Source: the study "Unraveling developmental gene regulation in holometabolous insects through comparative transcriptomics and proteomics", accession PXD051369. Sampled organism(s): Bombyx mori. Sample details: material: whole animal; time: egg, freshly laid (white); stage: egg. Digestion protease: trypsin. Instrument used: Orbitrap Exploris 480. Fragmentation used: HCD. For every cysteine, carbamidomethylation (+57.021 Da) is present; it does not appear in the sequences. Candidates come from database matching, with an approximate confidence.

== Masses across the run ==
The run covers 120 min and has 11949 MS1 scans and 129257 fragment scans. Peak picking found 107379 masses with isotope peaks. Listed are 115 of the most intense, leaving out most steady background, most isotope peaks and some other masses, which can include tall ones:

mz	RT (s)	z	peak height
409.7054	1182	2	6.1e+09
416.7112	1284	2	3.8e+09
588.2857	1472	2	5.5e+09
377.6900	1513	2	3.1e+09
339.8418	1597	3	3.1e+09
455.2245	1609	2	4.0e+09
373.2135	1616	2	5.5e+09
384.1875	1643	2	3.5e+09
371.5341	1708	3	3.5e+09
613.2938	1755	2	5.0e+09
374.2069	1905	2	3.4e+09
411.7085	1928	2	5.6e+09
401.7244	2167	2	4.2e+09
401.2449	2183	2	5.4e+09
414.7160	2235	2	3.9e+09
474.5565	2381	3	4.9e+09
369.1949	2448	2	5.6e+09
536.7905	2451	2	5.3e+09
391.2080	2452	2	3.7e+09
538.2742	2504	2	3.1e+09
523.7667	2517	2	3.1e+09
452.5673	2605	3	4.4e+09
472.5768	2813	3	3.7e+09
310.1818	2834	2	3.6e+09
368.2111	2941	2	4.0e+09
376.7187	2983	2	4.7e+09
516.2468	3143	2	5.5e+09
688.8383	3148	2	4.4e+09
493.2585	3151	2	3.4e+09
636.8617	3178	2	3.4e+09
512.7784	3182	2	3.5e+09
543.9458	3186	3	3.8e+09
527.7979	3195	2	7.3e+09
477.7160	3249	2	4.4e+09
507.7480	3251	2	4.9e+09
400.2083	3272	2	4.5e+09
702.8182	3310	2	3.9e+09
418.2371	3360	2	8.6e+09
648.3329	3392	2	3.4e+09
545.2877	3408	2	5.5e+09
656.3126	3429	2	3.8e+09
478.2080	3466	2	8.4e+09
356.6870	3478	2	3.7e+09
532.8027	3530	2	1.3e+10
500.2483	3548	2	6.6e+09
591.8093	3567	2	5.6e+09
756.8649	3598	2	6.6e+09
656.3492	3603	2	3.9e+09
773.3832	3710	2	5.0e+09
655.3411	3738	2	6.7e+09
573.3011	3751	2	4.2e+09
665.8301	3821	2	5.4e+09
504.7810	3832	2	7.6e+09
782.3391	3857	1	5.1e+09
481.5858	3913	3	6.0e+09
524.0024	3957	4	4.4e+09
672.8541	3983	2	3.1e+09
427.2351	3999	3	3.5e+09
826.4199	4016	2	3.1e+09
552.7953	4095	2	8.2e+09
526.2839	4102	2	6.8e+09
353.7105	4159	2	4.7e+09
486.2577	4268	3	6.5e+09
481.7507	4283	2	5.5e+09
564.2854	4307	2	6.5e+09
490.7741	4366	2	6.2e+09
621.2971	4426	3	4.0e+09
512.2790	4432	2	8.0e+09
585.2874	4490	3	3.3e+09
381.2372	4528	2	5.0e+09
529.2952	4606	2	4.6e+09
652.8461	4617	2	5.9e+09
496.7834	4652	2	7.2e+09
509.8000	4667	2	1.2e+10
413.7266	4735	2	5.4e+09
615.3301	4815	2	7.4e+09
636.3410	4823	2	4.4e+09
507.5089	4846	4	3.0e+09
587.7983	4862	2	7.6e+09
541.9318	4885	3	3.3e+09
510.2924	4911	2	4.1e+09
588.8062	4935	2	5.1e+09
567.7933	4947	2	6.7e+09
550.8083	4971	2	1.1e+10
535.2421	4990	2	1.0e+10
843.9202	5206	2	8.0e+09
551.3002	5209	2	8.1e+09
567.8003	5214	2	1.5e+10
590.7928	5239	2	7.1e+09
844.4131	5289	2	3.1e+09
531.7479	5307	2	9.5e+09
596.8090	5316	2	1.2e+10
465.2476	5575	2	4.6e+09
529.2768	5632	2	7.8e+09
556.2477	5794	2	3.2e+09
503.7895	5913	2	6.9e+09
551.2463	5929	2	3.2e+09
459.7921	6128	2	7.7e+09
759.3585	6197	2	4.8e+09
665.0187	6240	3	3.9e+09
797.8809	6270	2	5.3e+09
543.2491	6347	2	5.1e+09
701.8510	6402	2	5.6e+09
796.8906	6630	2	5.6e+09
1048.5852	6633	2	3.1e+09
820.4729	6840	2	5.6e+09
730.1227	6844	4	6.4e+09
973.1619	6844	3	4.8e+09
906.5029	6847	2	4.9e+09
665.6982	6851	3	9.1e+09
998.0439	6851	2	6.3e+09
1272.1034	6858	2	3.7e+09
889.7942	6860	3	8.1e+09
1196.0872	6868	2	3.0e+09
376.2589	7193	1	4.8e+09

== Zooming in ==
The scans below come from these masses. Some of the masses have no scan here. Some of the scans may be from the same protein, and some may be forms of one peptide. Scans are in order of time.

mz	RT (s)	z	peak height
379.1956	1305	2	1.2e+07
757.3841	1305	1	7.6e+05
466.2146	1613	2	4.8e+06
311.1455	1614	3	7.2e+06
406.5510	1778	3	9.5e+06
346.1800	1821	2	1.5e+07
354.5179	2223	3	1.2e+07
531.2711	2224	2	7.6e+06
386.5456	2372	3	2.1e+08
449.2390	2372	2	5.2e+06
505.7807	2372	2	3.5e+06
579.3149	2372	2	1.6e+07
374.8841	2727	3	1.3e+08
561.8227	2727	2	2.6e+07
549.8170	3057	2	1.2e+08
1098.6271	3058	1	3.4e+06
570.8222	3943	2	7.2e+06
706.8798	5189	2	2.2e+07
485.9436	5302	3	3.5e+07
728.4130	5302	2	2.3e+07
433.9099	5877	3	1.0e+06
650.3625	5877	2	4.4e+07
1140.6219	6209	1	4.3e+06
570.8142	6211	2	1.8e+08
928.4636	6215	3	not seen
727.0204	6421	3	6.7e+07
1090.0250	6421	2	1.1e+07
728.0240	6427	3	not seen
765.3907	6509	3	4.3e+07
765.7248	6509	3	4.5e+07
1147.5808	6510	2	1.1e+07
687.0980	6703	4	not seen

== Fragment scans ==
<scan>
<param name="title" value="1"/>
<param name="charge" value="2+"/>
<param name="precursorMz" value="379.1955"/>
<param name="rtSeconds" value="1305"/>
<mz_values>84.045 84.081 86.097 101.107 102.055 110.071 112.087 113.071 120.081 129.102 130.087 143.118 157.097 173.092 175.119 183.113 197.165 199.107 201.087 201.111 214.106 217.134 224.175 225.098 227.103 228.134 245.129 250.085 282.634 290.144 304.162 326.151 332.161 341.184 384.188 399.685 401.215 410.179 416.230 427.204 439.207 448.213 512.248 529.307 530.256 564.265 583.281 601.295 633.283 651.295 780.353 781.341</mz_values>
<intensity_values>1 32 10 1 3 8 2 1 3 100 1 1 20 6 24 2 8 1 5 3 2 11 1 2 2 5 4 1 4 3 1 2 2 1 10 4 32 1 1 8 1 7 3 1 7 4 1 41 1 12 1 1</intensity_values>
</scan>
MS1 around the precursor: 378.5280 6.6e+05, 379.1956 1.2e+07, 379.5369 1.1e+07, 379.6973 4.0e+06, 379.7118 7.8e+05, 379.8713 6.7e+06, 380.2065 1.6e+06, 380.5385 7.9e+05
Plausible peptides:
* GVAEPER (confidence 99%)
Source protein: Ecdysteroid 22-phosphate (eck, Q0PCR8)
Assignments: 175.119 y1 | 304.162 y2 | 401.215 y3 | 530.256 y4 | 601.295 y5 | 157.097 b2 | 228.134 b3 | 384.188 y3-NH3 | 512.248 y4-H2O | 129.102 a2 | 173.092 internal-AE-CO | 199.107 internal-EP-CO | 201.087 internal-AE | 227.103 internal-EP | 84.045 imm. E-H2O | 102.055 imm. E | 112.087 imm. R-NH3

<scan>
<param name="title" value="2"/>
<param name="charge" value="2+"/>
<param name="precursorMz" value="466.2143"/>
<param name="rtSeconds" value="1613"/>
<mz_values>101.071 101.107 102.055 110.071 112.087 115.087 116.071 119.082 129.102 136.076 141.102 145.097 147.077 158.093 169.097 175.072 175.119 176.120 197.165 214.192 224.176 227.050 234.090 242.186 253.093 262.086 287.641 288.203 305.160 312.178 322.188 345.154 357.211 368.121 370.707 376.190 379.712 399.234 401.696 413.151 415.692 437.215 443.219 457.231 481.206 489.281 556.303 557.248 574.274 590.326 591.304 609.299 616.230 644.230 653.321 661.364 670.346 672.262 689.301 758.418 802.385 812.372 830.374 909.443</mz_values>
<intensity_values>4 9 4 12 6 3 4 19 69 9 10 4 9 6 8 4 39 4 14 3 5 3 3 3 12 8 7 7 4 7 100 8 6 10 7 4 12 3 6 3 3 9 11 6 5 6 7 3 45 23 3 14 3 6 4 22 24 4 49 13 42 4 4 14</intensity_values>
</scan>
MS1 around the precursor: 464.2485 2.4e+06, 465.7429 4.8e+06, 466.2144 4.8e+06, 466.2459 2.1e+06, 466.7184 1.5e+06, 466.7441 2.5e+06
Plausible peptides:
* TCNLMHR (confidence 99%)
Source protein: Ecdysteroid 22-phosphate (eck, Q0PCR8)
Assignments: 175.119 y1 | 312.178 y2 | 443.219 y3 | 556.303 y4 | 670.346 y5 | 830.374 y6 | 415.692 y6²⁺ | 262.086 b2 | 158.093 y1-NH3 | 653.321 y5-NH3 | 234.090 a2 | 110.071 imm. H | 112.087 imm. R-NH3 | 176.120 y1+i

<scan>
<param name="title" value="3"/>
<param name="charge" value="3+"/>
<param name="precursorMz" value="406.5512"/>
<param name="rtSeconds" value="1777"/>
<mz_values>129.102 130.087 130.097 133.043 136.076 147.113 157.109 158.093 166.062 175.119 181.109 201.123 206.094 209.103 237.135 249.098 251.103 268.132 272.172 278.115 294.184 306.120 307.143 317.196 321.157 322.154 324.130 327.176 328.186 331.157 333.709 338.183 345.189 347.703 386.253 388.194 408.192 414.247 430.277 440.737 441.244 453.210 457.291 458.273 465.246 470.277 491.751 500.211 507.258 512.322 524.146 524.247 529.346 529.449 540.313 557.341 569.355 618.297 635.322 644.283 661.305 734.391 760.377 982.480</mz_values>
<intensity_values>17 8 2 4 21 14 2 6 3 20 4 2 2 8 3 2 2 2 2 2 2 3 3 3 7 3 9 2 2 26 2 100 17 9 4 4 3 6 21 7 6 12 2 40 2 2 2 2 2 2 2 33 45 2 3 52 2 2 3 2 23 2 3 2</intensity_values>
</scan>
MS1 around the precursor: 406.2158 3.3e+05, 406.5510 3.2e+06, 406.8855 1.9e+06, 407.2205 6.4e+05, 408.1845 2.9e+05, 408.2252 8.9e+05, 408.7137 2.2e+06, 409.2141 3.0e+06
Plausible peptides:
* RSTLVHADYR (confidence 99%)
Source protein: Ecdysteroid 22-phosphate (eck, Q0PCR8)
Assignments: 175.119 y1 | 338.183 y2 | 453.210 y3 | 524.247 y4 | 661.305 y5 | 331.157 y5²⁺ | 760.377 y6 | 345.189 b3 | 458.273 b4 | 557.341 b5 | 347.703 b6²⁺ | 440.737 b8²⁺ | 157.109 y1-H2O | 158.093 y1-NH3 | 321.157 y2-NH3 | 644.283 y5-NH3 | 322.154 y5-H2O²⁺ | 327.176 b3-H2O | 441.244 b4-NH3 | 540.313 b5-NH3 | 317.196 a3 | 430.277 a4 | 529.346 a5 | 181.109 internal-HA-CO | 209.103 internal-HA | 237.135 internal-VH | 324.130 internal-HAD | 136.076 imm. Y

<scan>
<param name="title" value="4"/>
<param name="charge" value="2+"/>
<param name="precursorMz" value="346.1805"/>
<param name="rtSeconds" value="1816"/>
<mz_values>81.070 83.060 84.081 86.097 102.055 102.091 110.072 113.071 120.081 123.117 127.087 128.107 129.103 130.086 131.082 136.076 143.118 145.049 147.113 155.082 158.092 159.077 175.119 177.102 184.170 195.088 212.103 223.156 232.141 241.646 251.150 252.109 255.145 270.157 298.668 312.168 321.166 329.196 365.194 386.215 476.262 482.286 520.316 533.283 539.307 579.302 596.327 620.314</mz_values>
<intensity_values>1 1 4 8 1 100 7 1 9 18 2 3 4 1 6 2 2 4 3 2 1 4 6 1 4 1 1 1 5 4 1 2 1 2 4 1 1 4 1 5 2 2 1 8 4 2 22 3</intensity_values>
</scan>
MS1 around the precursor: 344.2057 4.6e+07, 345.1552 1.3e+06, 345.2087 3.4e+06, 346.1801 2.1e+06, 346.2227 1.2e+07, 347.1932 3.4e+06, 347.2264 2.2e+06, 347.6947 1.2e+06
Plausible peptides:
* ASGFGPR (confidence 99%)
Source protein: Ecdysteroid 22-phosphate (eck, Q0PCR8)
Assignments: 175.119 y1 | 329.196 y3 | 476.262 y4 | 533.283 y5 | 620.314 y6 | 159.077 b2 | 158.092 y1-NH3 | 255.145 y2-NH3 | 312.168 y3-NH3 | 131.082 a2 | 120.081 imm. F

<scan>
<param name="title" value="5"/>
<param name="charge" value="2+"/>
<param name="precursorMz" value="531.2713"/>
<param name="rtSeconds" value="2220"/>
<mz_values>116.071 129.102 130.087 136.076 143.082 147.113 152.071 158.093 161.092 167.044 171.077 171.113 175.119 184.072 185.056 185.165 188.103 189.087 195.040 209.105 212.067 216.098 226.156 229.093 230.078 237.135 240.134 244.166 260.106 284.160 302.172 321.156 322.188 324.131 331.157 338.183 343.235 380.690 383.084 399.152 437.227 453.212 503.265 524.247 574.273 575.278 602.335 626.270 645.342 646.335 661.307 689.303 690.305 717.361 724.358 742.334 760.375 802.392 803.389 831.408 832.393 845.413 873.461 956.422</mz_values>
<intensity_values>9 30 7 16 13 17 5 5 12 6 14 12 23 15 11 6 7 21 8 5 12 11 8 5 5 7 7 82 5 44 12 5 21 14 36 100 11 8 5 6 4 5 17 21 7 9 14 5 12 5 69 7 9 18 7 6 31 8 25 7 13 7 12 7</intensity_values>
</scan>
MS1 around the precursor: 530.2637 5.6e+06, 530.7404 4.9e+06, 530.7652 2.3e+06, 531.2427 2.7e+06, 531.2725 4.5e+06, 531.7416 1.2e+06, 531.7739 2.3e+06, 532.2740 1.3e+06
Relative to scan 3, this peptide measures about 156.10 Da lighter. Recurring here: that scan's y1, y2, y3, y4, y5, y5²⁺ and y6. Shifted by that mass: that scan's b3 to 189.087 (b2 here), b4 to 302.172 (b3 here).
Plausible peptides:
* STLVHADYR (confidence 99%)
Source protein: Ecdysteroid 22-phosphate (eck, Q0PCR8)
Assignments: 175.119 y1 | 338.183 y2 | 453.212 y3 | 524.247 y4 | 661.307 y5 | 331.157 y5²⁺ | 760.375 y6 | 380.690 y6²⁺ | 873.461 y7 | 189.087 b2 | 302.172 b3 | 724.358 b7 | 158.093 y1-NH3 | 321.156 y2-NH3 | 171.077 b2-H2O | 284.160 b3-H2O | 161.092 a2 | 209.105 internal-HA | 237.135 internal-VH | 324.131 internal-HAD | 136.076 imm. Y

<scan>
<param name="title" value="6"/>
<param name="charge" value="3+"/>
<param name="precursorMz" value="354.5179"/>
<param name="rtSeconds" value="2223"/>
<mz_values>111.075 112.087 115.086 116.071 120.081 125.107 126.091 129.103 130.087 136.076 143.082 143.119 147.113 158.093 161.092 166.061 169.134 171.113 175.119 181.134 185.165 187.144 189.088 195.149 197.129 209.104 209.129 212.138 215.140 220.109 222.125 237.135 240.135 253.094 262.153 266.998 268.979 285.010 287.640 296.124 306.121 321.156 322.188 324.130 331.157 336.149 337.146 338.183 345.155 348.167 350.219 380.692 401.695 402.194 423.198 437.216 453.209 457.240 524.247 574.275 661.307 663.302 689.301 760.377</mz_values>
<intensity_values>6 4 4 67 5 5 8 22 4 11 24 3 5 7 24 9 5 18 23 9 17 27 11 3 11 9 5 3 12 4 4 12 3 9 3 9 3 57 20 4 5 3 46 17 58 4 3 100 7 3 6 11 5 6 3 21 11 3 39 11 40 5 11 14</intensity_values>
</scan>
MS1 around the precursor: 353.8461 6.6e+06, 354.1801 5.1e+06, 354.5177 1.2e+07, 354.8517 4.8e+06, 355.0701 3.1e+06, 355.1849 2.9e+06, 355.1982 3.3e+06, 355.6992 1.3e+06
The same neutral mass as scan 5, in a different charge state and at about the same time. The peaks in common include that scan's y1, y2, y3, y4, y5, y5²⁺, y6 and y6²⁺.
Plausible peptides:
* STLVHADYR (confidence 99%)
Source protein: Ecdysteroid 22-phosphate (eck, Q0PCR8)
Assignments: 175.119 y1 | 338.183 y2 | 453.209 y3 | 524.247 y4 | 661.307 y5 | 331.157 y5²⁺ | 760.377 y6 | 380.692 y6²⁺ | 189.088 b2 | 158.093 y1-NH3 | 321.156 y2-NH3 | 161.092 a2 | 324.130 internal-HAD | 350.219 internal-LVH | 423.198 internal-VHAD | 112.087 imm. R-NH3 | 136.076 imm. Y

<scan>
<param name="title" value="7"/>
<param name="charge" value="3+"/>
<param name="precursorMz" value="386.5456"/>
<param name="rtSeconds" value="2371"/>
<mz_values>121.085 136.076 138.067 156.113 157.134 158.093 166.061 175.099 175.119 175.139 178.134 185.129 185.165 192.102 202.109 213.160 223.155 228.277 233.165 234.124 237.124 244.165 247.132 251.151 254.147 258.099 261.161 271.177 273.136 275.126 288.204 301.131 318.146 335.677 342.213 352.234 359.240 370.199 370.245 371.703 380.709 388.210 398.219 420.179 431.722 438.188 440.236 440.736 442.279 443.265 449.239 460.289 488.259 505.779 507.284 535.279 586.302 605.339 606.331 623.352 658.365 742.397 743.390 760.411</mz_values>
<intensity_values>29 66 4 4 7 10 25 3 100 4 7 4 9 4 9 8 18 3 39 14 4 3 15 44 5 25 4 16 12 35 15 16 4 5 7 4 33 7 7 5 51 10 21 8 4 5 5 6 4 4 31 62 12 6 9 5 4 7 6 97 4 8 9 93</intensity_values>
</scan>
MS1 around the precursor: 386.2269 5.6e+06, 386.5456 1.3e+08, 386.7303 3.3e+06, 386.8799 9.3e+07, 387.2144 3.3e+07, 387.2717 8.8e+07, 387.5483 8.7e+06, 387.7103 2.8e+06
Plausible peptides:
* FLHHYTALR (confidence 99%)
Source protein: Ecdysteroid 22-phosphate (eck, Q0PCR8)
Assignments: 175.119 y1 | 288.204 y2 | 359.240 y3 | 460.289 y4 | 623.352 y5 | 760.411 y6 | 380.709 y6²⁺ | 449.239 y7²⁺ | 505.779 y8²⁺ | 261.161 b2 | 398.219 b3 | 535.279 b4 | 158.093 y1-NH3 | 271.177 y2-NH3 | 342.213 y3-NH3 | 442.279 y4-H2O | 443.265 y4-NH3 | 605.339 y5-H2O | 606.331 y5-NH3 | 742.397 y6-H2O | 743.390 y6-NH3 | 371.703 y6-H2O²⁺ | 440.236 y7-H2O²⁺ | 233.165 a2 | 507.284 a4 | 157.134 internal-AL-CO | 185.129 internal-AL | 223.155 internal-LH-CO | 247.132 internal-HH-CO | 251.151 internal-LH | 273.136 internal-HY-CO | 275.126 internal-HH | 301.131 internal-HY | 388.210 internal-LHH | 438.188 internal-HHY | 136.076 imm. Y | 440.736 y7-H2O²⁺+i

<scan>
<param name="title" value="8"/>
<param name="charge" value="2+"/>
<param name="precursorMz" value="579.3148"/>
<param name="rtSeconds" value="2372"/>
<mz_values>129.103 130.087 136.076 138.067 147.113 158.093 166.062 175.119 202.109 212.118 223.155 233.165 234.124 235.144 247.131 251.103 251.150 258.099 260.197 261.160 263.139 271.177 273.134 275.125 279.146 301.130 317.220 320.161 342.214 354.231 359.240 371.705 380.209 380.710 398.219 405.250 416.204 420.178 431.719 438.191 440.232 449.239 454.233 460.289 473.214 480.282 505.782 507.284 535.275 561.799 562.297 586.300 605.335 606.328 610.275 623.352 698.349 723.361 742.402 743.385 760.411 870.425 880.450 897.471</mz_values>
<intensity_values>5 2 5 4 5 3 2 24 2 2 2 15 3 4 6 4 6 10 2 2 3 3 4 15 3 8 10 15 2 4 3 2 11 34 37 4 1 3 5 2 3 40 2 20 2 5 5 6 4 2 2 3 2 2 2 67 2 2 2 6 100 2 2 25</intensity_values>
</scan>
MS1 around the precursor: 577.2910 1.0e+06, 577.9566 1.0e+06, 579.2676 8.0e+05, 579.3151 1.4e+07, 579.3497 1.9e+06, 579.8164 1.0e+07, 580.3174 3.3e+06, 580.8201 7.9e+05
The same neutral mass as scan 7, at another charge and at about the same time. Shared peaks include that scan's y1, y3, y4, y5, y6, y6²⁺, y7²⁺ and y8²⁺.
Plausible peptides:
* FLHHYTALR (confidence 99%)
Source protein: Ecdysteroid 22-phosphate (eck, Q0PCR8)
Assignments: 175.119 y1 | 359.240 y3 | 460.289 y4 | 623.352 y5 | 760.411 y6 | 380.710 y6²⁺ | 897.471 y7 | 449.239 y7²⁺ | 505.782 y8²⁺ | 261.160 b2 | 398.219 b3 | 535.275 b4 | 698.349 b5 | 870.425 b7 | 158.093 y1-NH3 | 271.177 y2-NH3 | 342.214 y3-NH3 | 605.335 y5-H2O | 606.328 y5-NH3 | 742.402 y6-H2O | 743.385 y6-NH3 | 371.705 y6-H2O²⁺ | 880.450 y7-NH3 | 440.232 y7-H2O²⁺ | 380.209 b3-H2O | 233.165 a2 | 507.284 a4 | 223.155 internal-LH-CO | 247.131 internal-HH-CO | 251.150 internal-LH | 273.134 internal-HY-CO | 275.125 internal-HH | 301.130 internal-HY | 438.191 internal-HHY | 473.214 internal-HYTA | 136.076 imm. Y

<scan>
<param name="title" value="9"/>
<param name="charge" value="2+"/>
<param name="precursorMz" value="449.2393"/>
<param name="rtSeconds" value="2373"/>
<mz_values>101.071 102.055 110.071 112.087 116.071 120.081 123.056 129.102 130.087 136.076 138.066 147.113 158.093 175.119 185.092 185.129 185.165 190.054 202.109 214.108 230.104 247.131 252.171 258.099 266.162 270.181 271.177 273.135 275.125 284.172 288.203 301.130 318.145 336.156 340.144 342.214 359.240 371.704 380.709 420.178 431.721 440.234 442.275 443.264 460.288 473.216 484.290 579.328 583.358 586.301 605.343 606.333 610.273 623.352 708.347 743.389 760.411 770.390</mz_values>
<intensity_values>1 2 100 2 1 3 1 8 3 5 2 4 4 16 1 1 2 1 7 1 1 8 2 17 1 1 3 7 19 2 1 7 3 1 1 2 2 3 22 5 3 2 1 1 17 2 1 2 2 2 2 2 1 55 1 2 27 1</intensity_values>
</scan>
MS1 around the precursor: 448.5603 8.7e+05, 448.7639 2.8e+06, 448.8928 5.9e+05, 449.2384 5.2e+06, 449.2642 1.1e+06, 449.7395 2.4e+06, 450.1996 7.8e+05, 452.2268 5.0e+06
Compared with scan 7, this peptide measures about 260.15 Da lighter. The two peak together, so the shorter may have broken off the longer in the ion source. Recurring here: that scan's y1, y2, y3, y4, y5, y6 and y6²⁺. Shifted by that mass: scan 7's b4 to 275.125 (b2 here).
Plausible peptides:
* HHYTALR (confidence 99%)
Source protein: Ecdysteroid 22-phosphate (eck, Q0PCR8)
Assignments: 175.119 y1 | 288.203 y2 | 359.240 y3 | 460.288 y4 | 623.352 y5 | 760.411 y6 | 380.709 y6²⁺ | 275.125 b2 | 610.273 b5 | 158.093 y1-NH3 | 271.177 y2-NH3 | 342.214 y3-NH3 | 442.275 y4-H2O | 443.264 y4-NH3 | 605.343 y5-H2O | 743.389 y6-NH3 | 371.704 y6-H2O²⁺ | 420.178 b3-H2O | 247.131 a2 | 440.234 prec-H2O²⁺ | 185.129 internal-AL | 273.135 internal-HY-CO | 301.130 internal-HY | 318.145 internal-YTA-H2O | 336.156 internal-YTA | 473.216 internal-HYTA | 110.071 imm. H | 112.087 imm. R-NH3 | 136.076 imm. Y

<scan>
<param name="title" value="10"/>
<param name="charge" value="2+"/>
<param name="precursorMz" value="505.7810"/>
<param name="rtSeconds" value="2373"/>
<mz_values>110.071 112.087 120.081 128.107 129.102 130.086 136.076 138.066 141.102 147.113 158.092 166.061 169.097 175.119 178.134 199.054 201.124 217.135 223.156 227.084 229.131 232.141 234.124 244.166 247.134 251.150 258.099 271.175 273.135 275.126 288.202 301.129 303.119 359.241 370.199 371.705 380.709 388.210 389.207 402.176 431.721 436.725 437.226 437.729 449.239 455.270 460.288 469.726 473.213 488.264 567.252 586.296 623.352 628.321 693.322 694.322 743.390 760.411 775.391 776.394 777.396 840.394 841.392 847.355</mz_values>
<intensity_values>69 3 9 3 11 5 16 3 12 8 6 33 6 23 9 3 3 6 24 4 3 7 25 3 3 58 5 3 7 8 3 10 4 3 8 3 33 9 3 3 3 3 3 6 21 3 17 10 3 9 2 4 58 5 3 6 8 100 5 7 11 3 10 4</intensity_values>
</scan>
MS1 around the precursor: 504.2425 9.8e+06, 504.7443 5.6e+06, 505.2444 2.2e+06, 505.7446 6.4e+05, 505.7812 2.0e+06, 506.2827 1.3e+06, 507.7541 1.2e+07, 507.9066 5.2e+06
Relative to scan 9, the neutral mass is about 113.08 Da heavier. The two peak together, so the shorter may have broken off the longer in the ion source. The peaks in common include scan 9's y1, y2, y3, y4, y5, y6 and y6²⁺. Moved by the same mass: that scan's b2 to 388.210 (b3 here).
Plausible peptides:
* LHHYTALR (confidence 99%)
Source protein: Ecdysteroid 22-phosphate (eck, Q0PCR8)
Assignments: 175.119 y1 | 288.202 y2 | 359.241 y3 | 460.288 y4 | 623.352 y5 | 760.411 y6 | 380.709 y6²⁺ | 449.239 y7²⁺ | 251.150 b2 | 388.210 b3 | 158.092 y1-NH3 | 271.175 y2-NH3 | 743.390 y6-NH3 | 371.705 y6-H2O²⁺ | 370.199 b3-H2O | 223.156 a2 | 273.135 internal-HY-CO | 275.126 internal-HH | 301.129 internal-HY | 402.176 internal-HYT | 473.213 internal-HYTA | 110.071 imm. H | 112.087 imm. R-NH3 | 136.076 imm. Y

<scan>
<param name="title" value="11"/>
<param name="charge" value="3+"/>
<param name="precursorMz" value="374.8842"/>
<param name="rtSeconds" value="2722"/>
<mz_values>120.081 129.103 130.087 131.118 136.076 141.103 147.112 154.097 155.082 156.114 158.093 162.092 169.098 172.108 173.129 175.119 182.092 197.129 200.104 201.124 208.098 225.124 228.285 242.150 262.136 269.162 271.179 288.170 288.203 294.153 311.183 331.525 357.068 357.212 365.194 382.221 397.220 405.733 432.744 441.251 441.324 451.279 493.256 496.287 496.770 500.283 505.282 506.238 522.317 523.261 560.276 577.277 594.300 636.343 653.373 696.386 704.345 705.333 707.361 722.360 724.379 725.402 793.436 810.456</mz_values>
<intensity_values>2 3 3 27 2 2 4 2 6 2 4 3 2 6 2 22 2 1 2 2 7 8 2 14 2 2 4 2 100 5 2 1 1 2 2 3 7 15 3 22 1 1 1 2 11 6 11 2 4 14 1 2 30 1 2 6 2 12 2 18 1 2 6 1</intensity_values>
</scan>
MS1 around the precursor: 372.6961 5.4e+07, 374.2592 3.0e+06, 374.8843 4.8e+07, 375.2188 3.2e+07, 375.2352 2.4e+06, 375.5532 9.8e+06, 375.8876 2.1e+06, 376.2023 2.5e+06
Plausible peptides:
* LQAPGRPDLR (confidence 99%)
Source protein: Ecdysteroid 22-phosphate (eck, Q0PCR8)
Assignments: 175.119 y1 | 288.203 y2 | 500.283 y4 | 810.456 y7 | 405.733 y7²⁺ | 441.251 y8²⁺ | 505.282 y9²⁺ | 242.150 b2 | 158.093 y1-NH3 | 271.179 y2-NH3 | 696.386 y6-NH3 | 793.436 y7-NH3 | 397.220 y7-NH3²⁺ | 496.770 y9-NH3²⁺ | 225.124 b2-NH3 | 141.103 internal-AP-CO | 155.082 internal-PG | 169.098 internal-AP | 172.108 internal-QA-CO | 200.104 internal-QA | 311.183 internal-PGR | 382.221 internal-APGR | 523.261 internal-PGRPD | 636.343 internal-PGRPDL

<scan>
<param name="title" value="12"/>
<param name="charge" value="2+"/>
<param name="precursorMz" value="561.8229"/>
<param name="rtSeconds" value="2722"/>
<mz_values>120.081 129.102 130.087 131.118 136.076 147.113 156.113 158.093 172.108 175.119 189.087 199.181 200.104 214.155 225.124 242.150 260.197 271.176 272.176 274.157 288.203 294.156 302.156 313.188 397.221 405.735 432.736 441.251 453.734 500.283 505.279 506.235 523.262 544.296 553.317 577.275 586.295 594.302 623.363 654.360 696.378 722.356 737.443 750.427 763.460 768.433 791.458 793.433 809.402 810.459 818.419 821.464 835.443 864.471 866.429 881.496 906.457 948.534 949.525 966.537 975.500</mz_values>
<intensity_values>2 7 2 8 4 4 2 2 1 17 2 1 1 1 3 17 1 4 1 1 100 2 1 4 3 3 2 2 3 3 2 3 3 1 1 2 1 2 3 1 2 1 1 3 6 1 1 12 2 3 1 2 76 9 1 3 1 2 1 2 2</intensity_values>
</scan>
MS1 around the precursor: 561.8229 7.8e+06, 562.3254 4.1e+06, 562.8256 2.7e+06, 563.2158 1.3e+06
The same neutral mass as scan 11, at another charge and at about the same time. Shared peaks include that scan's b2, y1, y2, y4, y7, y7²⁺, y8²⁺ and y9²⁺.
Plausible peptides:
* LQAPGRPDLR (confidence 99%)
Source protein: Ecdysteroid 22-phosphate (eck, Q0PCR8)
Assignments: 175.119 y1 | 288.203 y2 | 500.283 y4 | 810.459 y7 | 405.735 y7²⁺ | 881.496 y8 | 441.251 y8²⁺ | 505.279 y9²⁺ | 242.150 b2 | 313.188 b3 | 623.363 b6 | 835.443 b8 | 948.534 b9 | 158.093 y1-NH3 | 271.176 y2-NH3 | 696.378 y6-NH3 | 793.433 y7-NH3 | 397.221 y7-NH3²⁺ | 864.471 y8-NH3 | 432.736 y8-NH3²⁺ | 225.124 b2-NH3 | 818.419 b8-NH3 | 214.155 a2 | 172.108 internal-QA-CO | 200.104 internal-QA | 523.262 internal-PGRPD

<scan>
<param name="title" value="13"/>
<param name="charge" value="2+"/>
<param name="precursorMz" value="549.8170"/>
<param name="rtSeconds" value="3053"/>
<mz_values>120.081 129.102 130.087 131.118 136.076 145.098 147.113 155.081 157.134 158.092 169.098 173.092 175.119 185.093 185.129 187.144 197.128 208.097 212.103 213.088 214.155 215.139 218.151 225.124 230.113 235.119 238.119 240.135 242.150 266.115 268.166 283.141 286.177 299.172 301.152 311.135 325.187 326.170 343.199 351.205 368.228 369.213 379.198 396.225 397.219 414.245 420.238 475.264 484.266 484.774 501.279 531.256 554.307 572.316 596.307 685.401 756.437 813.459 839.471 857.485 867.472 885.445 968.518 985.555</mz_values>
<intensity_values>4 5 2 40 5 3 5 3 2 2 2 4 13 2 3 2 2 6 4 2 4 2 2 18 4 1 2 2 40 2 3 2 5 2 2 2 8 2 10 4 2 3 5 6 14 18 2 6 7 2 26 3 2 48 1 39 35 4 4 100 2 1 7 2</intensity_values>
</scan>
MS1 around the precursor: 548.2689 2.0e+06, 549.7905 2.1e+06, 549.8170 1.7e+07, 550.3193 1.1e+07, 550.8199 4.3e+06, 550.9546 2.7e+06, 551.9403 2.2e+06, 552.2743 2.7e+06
Plausible peptides:
* LQTALASPAAR (confidence 99%)
Source protein: Ecdysteroid 22-phosphate (eck, Q0PCR8)
Assignments: 175.119 y1 | 414.245 y4 | 501.279 y5 | 572.316 y6 | 756.437 y8 | 857.485 y9 | 242.150 b2 | 343.199 b3 | 158.092 y1-NH3 | 397.219 y4-NH3 | 554.307 y6-H2O | 839.471 y9-H2O | 420.238 y9-H2O²⁺ | 968.518 y10-NH3 | 484.266 y10-H2O²⁺ | 225.124 b2-NH3 | 325.187 b3-H2O | 326.170 b3-NH3 | 396.225 b4-H2O | 214.155 a2 | 145.098 internal-TA-CO | 155.081 internal-TA-H2O | 157.134 internal-AL-CO | 169.098 internal-PA | 173.092 internal-TA | 185.093 internal-SP | 185.129 internal-AL | 212.103 internal-QT-H2O | 230.113 internal-QT | 240.135 internal-PAA | 268.166 internal-TAL-H2O | 283.141 internal-QTA-H2O | 286.177 internal-TAL | 301.152 internal-QTA | 369.213 internal-LASP

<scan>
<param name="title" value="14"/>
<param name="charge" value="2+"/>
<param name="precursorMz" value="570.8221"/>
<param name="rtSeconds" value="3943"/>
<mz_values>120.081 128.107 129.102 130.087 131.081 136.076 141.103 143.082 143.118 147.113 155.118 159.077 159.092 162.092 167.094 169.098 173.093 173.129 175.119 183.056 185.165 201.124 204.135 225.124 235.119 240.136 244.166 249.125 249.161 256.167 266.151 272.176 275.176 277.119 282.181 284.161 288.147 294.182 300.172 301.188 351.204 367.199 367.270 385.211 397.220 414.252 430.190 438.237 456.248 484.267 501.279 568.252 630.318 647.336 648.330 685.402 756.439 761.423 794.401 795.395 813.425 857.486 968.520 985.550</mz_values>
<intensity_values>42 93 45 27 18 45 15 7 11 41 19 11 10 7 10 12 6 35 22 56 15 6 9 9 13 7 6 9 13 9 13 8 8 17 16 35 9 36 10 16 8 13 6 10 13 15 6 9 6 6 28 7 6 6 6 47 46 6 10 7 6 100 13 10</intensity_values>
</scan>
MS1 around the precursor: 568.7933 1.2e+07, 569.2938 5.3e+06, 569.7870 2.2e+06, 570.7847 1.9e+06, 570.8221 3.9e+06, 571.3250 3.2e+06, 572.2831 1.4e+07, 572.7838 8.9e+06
Against scan 13, the neutral mass is about 42.01 Da heavier. Recurring here: scan 13's y1, y4, y5, y8 and y9. Shifted by that mass: scan 13's b2 to 284.161, b3 to 385.211.
Plausible peptides:
* (ac)-LQTALASPAAR (confidence 90%)
Source protein: Ecdysteroid 22-phosphate (eck, Q0PCR8)
Assignments: 175.119 y1 | 414.252 y4 | 501.279 y5 | 685.402 y7 | 756.439 y8 | 857.486 y9 | 985.550 y10 | 284.161 b2 | 385.211 b3 | 456.248 b4 | 300.172 y3-NH3 | 397.220 y4-NH3 | 968.520 y10-NH3 | 484.267 y10-H2O²⁺ | 266.151 b2-H2O | 367.199 b3-H2O | 438.237 b4-H2O | 128.107 a1 | 256.167 a2 | 131.081 internal-AS-CO | 141.103 internal-PA-CO | 143.082 internal-AA | 159.077 internal-AS | 169.098 internal-PA | 173.093 internal-TA | 240.136 internal-PAA

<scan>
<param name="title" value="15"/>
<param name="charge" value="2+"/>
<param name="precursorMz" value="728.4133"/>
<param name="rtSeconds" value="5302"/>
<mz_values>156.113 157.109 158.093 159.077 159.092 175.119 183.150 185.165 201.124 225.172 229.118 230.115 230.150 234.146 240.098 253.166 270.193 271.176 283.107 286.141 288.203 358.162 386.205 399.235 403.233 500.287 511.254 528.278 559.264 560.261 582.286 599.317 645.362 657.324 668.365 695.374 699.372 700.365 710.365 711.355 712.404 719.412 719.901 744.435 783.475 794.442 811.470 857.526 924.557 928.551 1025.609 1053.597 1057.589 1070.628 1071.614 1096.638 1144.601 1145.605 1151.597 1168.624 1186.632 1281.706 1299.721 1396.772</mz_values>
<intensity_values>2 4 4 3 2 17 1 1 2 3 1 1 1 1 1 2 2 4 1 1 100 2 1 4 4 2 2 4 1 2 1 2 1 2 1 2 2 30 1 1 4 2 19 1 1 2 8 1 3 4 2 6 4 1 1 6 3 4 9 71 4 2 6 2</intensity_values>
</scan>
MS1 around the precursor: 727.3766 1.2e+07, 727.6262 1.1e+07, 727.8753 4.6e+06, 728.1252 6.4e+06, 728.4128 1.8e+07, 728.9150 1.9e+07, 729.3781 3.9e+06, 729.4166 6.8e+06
Plausible peptides:
* RLEEALVLEDLR (confidence 99%)
Source protein: Ecdysteroid 22-phosphate (eck, Q0PCR8)
Assignments: 175.119 y1 | 288.203 y2 | 403.233 y3 | 645.362 y5 | 744.435 y6 | 928.551 y8 | 1057.589 y9 | 1186.632 y10 | 1299.721 y11 | 270.193 b2 | 399.235 b3 | 528.278 b4 | 599.317 b5 | 712.404 b6 | 811.470 b7 | 924.557 b8 | 1053.597 b9 | 1168.624 b10 | 1281.706 b11 | 157.109 y1-H2O | 158.093 y1-NH3 | 271.176 y2-NH3 | 386.205 y3-NH3 | 253.166 b2-NH3 | 511.254 b4-NH3 | 582.286 b5-NH3 | 695.374 b6-NH3 | 794.442 b7-NH3 | 1151.597 b10-NH3 | 500.287 a4 | 783.475 a7 | 1025.609 a9 | 719.412 prec-H2O²⁺ | 719.901 prec-NH3²⁺ | 201.124 internal-DL-CO | 229.118 internal-DL | 358.162 internal-LED

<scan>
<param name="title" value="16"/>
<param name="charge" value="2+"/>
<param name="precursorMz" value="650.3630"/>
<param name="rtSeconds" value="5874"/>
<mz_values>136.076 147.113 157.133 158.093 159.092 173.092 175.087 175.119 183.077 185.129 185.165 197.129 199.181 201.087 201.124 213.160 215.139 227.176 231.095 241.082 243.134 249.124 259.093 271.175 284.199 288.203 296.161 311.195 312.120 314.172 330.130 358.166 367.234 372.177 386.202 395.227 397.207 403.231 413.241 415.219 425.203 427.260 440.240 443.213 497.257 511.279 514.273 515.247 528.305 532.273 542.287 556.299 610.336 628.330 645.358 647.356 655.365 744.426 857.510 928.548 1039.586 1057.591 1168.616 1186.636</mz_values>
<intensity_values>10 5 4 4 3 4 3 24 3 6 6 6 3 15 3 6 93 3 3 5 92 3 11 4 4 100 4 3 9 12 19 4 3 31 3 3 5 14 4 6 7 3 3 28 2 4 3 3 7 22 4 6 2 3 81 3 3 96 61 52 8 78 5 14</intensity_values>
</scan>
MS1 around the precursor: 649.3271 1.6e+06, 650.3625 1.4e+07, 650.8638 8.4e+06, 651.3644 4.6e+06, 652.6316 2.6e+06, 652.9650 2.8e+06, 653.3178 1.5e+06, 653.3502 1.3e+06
Against scan 15, this peptide measures about 156.10 Da lighter. Shared peaks include that scan's y1, y2, y3, y5, y6, y8, y9 and y10. Moved by the same mass: that scan's b3 to 243.134 (b2 here), b4 to 372.177 (b3 here), b5 to 443.213 (b4 here), b6 to 556.299 (b5 here), b7 to 655.365 (b6 here).
Plausible peptides:
* LEEALVLEDLR (confidence 99%)
Source protein: Ecdysteroid 22-phosphate (eck, Q0PCR8)
Assignments: 175.119 y1 | 288.203 y2 | 403.231 y3 | 532.273 y4 | 645.358 y5 | 744.426 y6 | 857.510 y7 | 928.548 y8 | 1057.591 y9 | 1186.636 y10 | 243.134 b2 | 372.177 b3 | 443.213 b4 | 556.299 b5 | 655.365 b6 | 158.093 y1-NH3 | 271.175 y2-NH3 | 386.202 y3-NH3 | 515.247 y4-NH3 | 628.330 y5-NH3 | 1039.586 y9-H2O | 1168.616 y10-H2O | 425.203 b4-H2O | 215.139 a2 | 415.219 a4 | 528.305 a5 | 157.133 internal-AL-CO | 173.092 internal-EA-CO | 183.077 internal-EA-H2O | 185.129 internal-AL | 185.165 internal-LV-CO | 201.087 internal-EA | 213.160 internal-LV | 241.082 internal-EE-H2O | 259.093 internal-EE | 284.199 internal-ALV | 296.161 internal-EAL-H2O | 312.120 internal-EEA-H2O | 314.172 internal-EAL | 330.130 internal-EEA | 413.241 internal-EALV

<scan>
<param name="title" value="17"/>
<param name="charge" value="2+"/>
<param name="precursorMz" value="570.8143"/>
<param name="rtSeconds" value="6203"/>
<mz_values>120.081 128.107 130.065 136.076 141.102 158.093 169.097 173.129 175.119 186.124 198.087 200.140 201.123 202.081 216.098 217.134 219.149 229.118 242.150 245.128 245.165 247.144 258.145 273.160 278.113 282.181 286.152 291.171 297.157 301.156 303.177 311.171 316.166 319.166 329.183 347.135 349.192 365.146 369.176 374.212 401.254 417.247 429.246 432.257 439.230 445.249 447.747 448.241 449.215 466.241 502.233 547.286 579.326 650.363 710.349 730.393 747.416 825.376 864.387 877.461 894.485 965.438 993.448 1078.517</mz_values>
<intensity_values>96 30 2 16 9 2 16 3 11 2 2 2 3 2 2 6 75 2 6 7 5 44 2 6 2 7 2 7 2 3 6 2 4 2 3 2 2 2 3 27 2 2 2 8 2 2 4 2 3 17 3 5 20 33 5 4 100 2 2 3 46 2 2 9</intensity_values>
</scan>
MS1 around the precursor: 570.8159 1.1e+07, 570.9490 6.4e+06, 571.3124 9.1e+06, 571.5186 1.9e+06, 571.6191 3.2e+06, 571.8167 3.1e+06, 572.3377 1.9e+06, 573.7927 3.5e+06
Plausible peptides:
* FVFPALYGAR (confidence 99%)
Source protein: Ecdysteroid 22-phosphate (eck, Q0PCR8)
Assignments: 175.119 y1 | 303.177 y3 | 466.241 y4 | 579.326 y5 | 650.363 y6 | 747.416 y7 | 374.212 y7²⁺ | 894.485 y8 | 447.747 y8²⁺ | 247.144 b2 | 158.093 y1-NH3 | 286.152 y3-NH3 | 449.215 y4-NH3 | 730.393 y7-NH3 | 439.230 y8-NH3²⁺ | 877.461 b8-H2O | 219.149 a2 | 141.102 internal-PA-CO | 169.097 internal-PA | 217.134 internal-FP-CO | 245.128 internal-FP | 282.181 internal-PAL | 316.166 internal-FPA | 120.081 imm. F | 136.076 imm. Y

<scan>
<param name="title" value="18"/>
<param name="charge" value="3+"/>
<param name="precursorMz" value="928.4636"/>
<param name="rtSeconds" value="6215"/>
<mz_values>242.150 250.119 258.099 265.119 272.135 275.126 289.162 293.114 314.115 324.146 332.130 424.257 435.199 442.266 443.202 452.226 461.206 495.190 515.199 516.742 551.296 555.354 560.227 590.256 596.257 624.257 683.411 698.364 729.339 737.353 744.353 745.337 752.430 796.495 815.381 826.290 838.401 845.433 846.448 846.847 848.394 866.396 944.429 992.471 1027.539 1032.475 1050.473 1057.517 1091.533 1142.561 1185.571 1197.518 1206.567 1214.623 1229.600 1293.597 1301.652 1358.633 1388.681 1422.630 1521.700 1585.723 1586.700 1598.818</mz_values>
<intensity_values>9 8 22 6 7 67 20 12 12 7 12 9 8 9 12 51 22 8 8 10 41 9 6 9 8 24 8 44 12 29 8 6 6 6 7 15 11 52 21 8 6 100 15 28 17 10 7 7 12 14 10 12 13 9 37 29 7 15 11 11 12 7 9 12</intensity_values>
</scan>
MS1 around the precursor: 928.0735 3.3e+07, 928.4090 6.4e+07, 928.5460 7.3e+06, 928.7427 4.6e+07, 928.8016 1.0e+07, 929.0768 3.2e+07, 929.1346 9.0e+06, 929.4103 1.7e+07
Plausible peptides:
* LHYCAVAELQPLSSGGANYTSLLYR (confidence 90%)
Source protein: Ecdysteroid 22-phosphate (eck, Q0PCR8)
Assignments: 752.430 y6 | 1214.623 y11 | 1301.652 y12 | 1388.681 y13 | 1598.818 y15 | 744.353 b6 | 815.381 b7 | 944.429 b8 | 1057.517 b9 | 1185.571 b10 | 698.364 b12²⁺
Looks chimeric with: HHWYLEPSM(ox)YESDVM(ox)FFVYNR (3+, m/z 928.07): 275.126 b2 | 289.162 y2 | 452.226 y3 | 461.206 b3 | 551.296 y4 | 737.353 b5 | 845.433 y6 | 866.396 b6 | 992.471 y7 | 1050.473 b8 | 1091.533 y8 | 1197.518 b9 | 1206.567 y9 | 1293.597 y10 | 1422.630 y11

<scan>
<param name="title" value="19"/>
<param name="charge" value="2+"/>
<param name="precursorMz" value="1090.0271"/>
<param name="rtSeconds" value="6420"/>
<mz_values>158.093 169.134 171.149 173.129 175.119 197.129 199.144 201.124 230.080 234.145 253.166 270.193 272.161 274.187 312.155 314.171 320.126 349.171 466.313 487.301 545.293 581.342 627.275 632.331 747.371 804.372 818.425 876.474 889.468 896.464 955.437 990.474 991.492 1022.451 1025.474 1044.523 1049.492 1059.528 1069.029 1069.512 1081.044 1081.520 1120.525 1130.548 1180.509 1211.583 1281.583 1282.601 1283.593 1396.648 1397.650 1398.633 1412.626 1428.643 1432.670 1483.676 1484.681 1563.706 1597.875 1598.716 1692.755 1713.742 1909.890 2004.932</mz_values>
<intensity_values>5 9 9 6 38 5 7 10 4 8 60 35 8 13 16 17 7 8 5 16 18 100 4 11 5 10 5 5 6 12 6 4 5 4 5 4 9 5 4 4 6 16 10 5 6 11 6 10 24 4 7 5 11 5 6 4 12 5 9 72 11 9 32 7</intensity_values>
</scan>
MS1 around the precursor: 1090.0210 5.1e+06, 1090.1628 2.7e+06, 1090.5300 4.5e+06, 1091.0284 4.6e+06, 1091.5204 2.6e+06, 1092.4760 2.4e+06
Plausible peptides:
* LRPVDWEYACAAMEQLAR (confidence 99%)
Source protein: Ecdysteroid 22-phosphate (eck, Q0PCR8)
Assignments: 175.119 y1 | 487.301 y4 | 818.425 y7 | 889.468 y8 | 1049.492 y9 | 1120.525 y10 | 1283.593 y11 | 1412.626 y12 | 1598.716 y13 | 1713.742 y14 | 955.437 y16²⁺ | 270.193 b2 | 466.313 b4 | 581.342 b5 | 896.464 b7 | 1059.528 b8 | 1130.548 b9 | 1432.670 b12 | 1563.706 b13 | 1692.755 b14 | 2004.932 b17 | 158.093 y1-NH3 | 253.166 b2-NH3 | 1081.520 prec-NH3²⁺ | 169.134 internal-PV-CO | 197.129 internal-PV | 312.155 internal-PVD | 627.275 internal-PVDWE

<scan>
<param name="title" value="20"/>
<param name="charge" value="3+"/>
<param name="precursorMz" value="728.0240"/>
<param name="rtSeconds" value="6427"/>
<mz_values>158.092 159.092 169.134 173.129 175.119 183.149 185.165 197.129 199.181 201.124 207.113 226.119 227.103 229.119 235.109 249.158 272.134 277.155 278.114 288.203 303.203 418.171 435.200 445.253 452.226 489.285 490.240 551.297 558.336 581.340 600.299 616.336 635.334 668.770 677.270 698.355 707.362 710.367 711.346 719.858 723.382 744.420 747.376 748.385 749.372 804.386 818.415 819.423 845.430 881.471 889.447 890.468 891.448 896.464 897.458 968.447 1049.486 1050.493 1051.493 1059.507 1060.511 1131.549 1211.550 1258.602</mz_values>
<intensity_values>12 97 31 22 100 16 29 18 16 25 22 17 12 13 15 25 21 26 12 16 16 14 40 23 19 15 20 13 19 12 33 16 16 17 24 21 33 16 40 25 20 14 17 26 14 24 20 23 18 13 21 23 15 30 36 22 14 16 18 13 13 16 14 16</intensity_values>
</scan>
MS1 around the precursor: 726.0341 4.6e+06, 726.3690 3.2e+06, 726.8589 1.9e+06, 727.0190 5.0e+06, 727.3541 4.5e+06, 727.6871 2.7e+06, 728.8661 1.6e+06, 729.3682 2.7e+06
Plausible peptides:
* LRPVDWEYACAAMEQLAR picked at isotope +3 (confidence 99%)
Source protein: Ecdysteroid 22-phosphate (eck, Q0PCR8)
Assignments: 175.119 y1 | 616.336 y5 | 747.376 y6 | 818.415 y7 | 889.447 y8 | 1049.486 y9 | 581.340 b5 | 896.464 b7 | 1059.507 b8 | 158.092 y1-NH3 | 159.092 imm. W | 748.385 y6+i | 819.423 y7+i | 1050.493 y9+i | 1051.493 y9+2i | 1060.511 b8+i

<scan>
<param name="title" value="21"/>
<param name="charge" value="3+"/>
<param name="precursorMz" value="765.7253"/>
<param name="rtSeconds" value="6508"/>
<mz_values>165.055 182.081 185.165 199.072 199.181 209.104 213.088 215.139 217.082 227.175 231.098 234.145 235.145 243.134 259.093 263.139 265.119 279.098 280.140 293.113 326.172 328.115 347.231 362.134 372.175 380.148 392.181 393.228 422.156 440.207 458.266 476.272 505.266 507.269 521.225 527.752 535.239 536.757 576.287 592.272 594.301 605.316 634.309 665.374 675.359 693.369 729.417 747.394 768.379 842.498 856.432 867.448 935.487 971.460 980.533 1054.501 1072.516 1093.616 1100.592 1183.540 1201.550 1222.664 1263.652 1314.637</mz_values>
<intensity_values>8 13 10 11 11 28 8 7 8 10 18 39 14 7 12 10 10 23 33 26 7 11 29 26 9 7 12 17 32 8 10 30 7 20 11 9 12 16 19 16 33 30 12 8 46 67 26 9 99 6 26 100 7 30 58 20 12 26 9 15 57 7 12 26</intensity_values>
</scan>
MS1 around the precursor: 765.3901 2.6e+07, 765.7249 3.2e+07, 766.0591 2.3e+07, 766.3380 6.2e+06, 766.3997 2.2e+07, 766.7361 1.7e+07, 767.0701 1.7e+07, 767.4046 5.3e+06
Plausible peptides:
* AHAINSVYDTELLVYEELSK picked at isotope +1 (confidence 99%)
Source protein: Ecdysteroid 22-phosphate (eck, Q0PCR8)
Assignments: 234.145 y2 | 347.231 y3 | 476.272 y4 | 605.316 y5 | 768.379 y6 | 867.448 y7 | 980.533 y8 | 1093.616 y9 | 1222.664 y10 | 209.104 b2 | 280.140 b3 | 393.228 b4 | 507.269 b5 | 594.301 b6 | 693.369 b7 | 856.432 b8 | 971.460 b9 | 1072.516 b10 | 536.757 b10²⁺ | 1201.550 b11 | 1314.637 b12 | 458.266 y4-H2O | 576.287 b6-H2O | 675.359 b7-H2O | 1054.501 b10-H2O | 527.752 b10-H2O²⁺ | 1183.540 b11-H2O | 592.272 b11-H2O²⁺ | 665.374 a7 | 199.072 internal-DT-H2O | 199.181 internal-LL-CO | 213.088 internal-TE-H2O | 215.139 internal-EL-CO | 217.082 internal-DT | 227.175 internal-LL | 231.098 internal-TE | 235.145 internal-VY-CO | 243.134 internal-EL | 259.093 internal-EE | 263.139 internal-VY | 265.119 internal-YE-CO | 279.098 internal-YD | 293.113 internal-YE | 362.134 internal-YDT-H2O | 372.175 internal-EEL | 380.148 internal-YDT | 392.181 internal-VYE | 422.156 internal-YEE | 505.266 internal-LVYE | 521.225 internal-VYEE | 535.239 internal-YEEL

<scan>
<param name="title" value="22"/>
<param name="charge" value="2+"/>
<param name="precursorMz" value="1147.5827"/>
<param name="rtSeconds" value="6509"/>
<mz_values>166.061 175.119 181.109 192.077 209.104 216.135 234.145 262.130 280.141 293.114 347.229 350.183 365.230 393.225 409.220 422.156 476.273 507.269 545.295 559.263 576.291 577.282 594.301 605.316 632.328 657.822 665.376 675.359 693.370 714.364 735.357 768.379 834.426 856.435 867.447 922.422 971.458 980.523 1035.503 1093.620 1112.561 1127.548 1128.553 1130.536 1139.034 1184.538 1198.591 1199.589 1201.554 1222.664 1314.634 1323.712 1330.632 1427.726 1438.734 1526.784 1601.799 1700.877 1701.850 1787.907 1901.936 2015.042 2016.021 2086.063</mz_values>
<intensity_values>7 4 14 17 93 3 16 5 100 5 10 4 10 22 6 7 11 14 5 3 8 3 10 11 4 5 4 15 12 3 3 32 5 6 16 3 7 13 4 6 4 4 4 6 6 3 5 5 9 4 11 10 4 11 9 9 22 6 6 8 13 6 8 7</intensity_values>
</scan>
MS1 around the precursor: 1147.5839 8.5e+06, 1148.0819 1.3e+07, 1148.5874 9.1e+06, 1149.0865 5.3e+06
Plausible peptides:
* AHAINSVYDTELLVYEELSK (confidence 99%)
Source protein: Ecdysteroid 22-phosphate (eck, Q0PCR8)
Assignments: 234.145 y2 | 347.229 y3 | 476.273 y4 | 605.316 y5 | 768.379 y6 | 867.447 y7 | 980.523 y8 | 1093.620 y9 | 1222.664 y10 | 1323.712 y11 | 1438.734 y12 | 1601.799 y13 | 1700.877 y14 | 1787.907 y15 | 1901.936 y16 | 2015.042 y17 | 2086.063 y18 | 209.104 b2 | 280.141 b3 | 393.225 b4 | 507.269 b5 | 594.301 b6 | 693.370 b7 | 856.435 b8 | 971.458 b9 | 1201.554 b11 | 1314.634 b12 | 657.822 b12²⁺ | 1427.726 b13 | 714.364 b13²⁺ | 1526.784 b14 | 216.135 y2-H2O | 262.130 b3-H2O | 576.291 b6-H2O | 675.359 b7-H2O | 181.109 a2 | 365.230 a4 | 665.376 a7 | 293.114 internal-YE | 422.156 internal-YEE

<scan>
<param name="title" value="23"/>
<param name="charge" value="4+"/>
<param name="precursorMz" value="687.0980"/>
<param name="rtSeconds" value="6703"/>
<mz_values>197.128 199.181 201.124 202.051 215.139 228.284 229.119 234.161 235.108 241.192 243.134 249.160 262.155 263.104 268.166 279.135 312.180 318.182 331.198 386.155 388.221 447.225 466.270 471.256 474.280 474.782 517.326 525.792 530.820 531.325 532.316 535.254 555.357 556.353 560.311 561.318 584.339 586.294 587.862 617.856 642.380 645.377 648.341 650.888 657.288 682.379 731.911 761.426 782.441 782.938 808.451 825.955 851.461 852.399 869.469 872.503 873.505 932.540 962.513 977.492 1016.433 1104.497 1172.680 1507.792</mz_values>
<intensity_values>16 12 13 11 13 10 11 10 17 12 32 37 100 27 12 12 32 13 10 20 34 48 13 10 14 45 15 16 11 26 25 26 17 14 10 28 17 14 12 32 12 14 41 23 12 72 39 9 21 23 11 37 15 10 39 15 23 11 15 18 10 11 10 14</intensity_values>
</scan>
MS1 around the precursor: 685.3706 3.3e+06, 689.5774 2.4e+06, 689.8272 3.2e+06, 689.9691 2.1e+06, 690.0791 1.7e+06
Plausible peptides:
* FDLESTGAWSSTVELALAATRPEHR picked at isotope +1 (confidence 90%)
Source protein: Ecdysteroid 22-phosphate (eck, Q0PCR8)
Assignments: 312.180 y2 | 525.792 y9²⁺ | 561.318 y10²⁺ | 617.856 y11²⁺ | 682.379 y12²⁺ | 731.911 y13²⁺ | 782.441 y14²⁺ | 825.955 y15²⁺ | 869.469 y16²⁺ | 962.513 y17²⁺ | 263.104 b2 | 235.108 a2 | 782.938 y14²⁺+i

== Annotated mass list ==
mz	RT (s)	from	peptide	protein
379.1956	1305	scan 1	GVAEPER	eck
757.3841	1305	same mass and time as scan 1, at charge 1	GVAEPER	eck
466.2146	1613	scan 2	TCNLMHR	eck
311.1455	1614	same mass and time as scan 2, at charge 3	TCNLMHR	eck
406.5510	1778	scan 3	RSTLVHADYR	eck
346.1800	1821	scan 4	ASGFGPR	eck
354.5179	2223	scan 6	STLVHADYR	eck
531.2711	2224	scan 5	STLVHADYR	eck
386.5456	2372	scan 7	FLHHYTALR	eck
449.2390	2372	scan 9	HHYTALR	eck
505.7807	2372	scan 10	LHHYTALR	eck
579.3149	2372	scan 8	FLHHYTALR	eck
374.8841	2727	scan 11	LQAPGRPDLR	eck
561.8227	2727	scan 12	LQAPGRPDLR	eck
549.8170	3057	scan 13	LQTALASPAAR	eck
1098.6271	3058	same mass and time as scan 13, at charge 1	LQTALASPAAR	eck
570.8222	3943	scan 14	(ac)-LQTALASPAAR	eck
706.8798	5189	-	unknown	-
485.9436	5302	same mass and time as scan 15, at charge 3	RLEEALVLEDLR	eck
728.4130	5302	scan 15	RLEEALVLEDLR	eck
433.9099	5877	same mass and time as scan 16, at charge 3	LEEALVLEDLR	eck
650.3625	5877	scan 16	LEEALVLEDLR	eck
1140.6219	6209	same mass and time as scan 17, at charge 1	FVFPALYGAR	eck
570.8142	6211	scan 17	FVFPALYGAR	eck
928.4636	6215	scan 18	LHYCAVAELQPLSSGGANYTSLLYR	eck
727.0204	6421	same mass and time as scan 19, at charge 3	LRPVDWEYACAAMEQLAR	eck
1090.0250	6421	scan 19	LRPVDWEYACAAMEQLAR	eck
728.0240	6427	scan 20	LRPVDWEYACAAMEQLAR picked at isotope +3	eck
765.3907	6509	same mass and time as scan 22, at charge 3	AHAINSVYDTELLVYEELSK	eck
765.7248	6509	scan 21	AHAINSVYDTELLVYEELSK picked at isotope +1	eck
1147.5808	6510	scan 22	AHAINSVYDTELLVYEELSK	eck
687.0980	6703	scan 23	FDLESTGAWSSTVELALAATRPEHR picked at isotope +1	eck

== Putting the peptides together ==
- Scans 1, 2, 3, 4, 5, 6, 7, 8, 9, 10, 11, 12, 13, 14, 15, 16, 17, 18, 19, 20, 21, 22 and 23: 17 peptides of Ecdysteroid 22-phosphate (eck, Q0PCR8). These scans cover residues 21-45, 48-57, 71-90, 100-116, 119-137, 140-157, 184-208 and 211-247 of its 386 residues.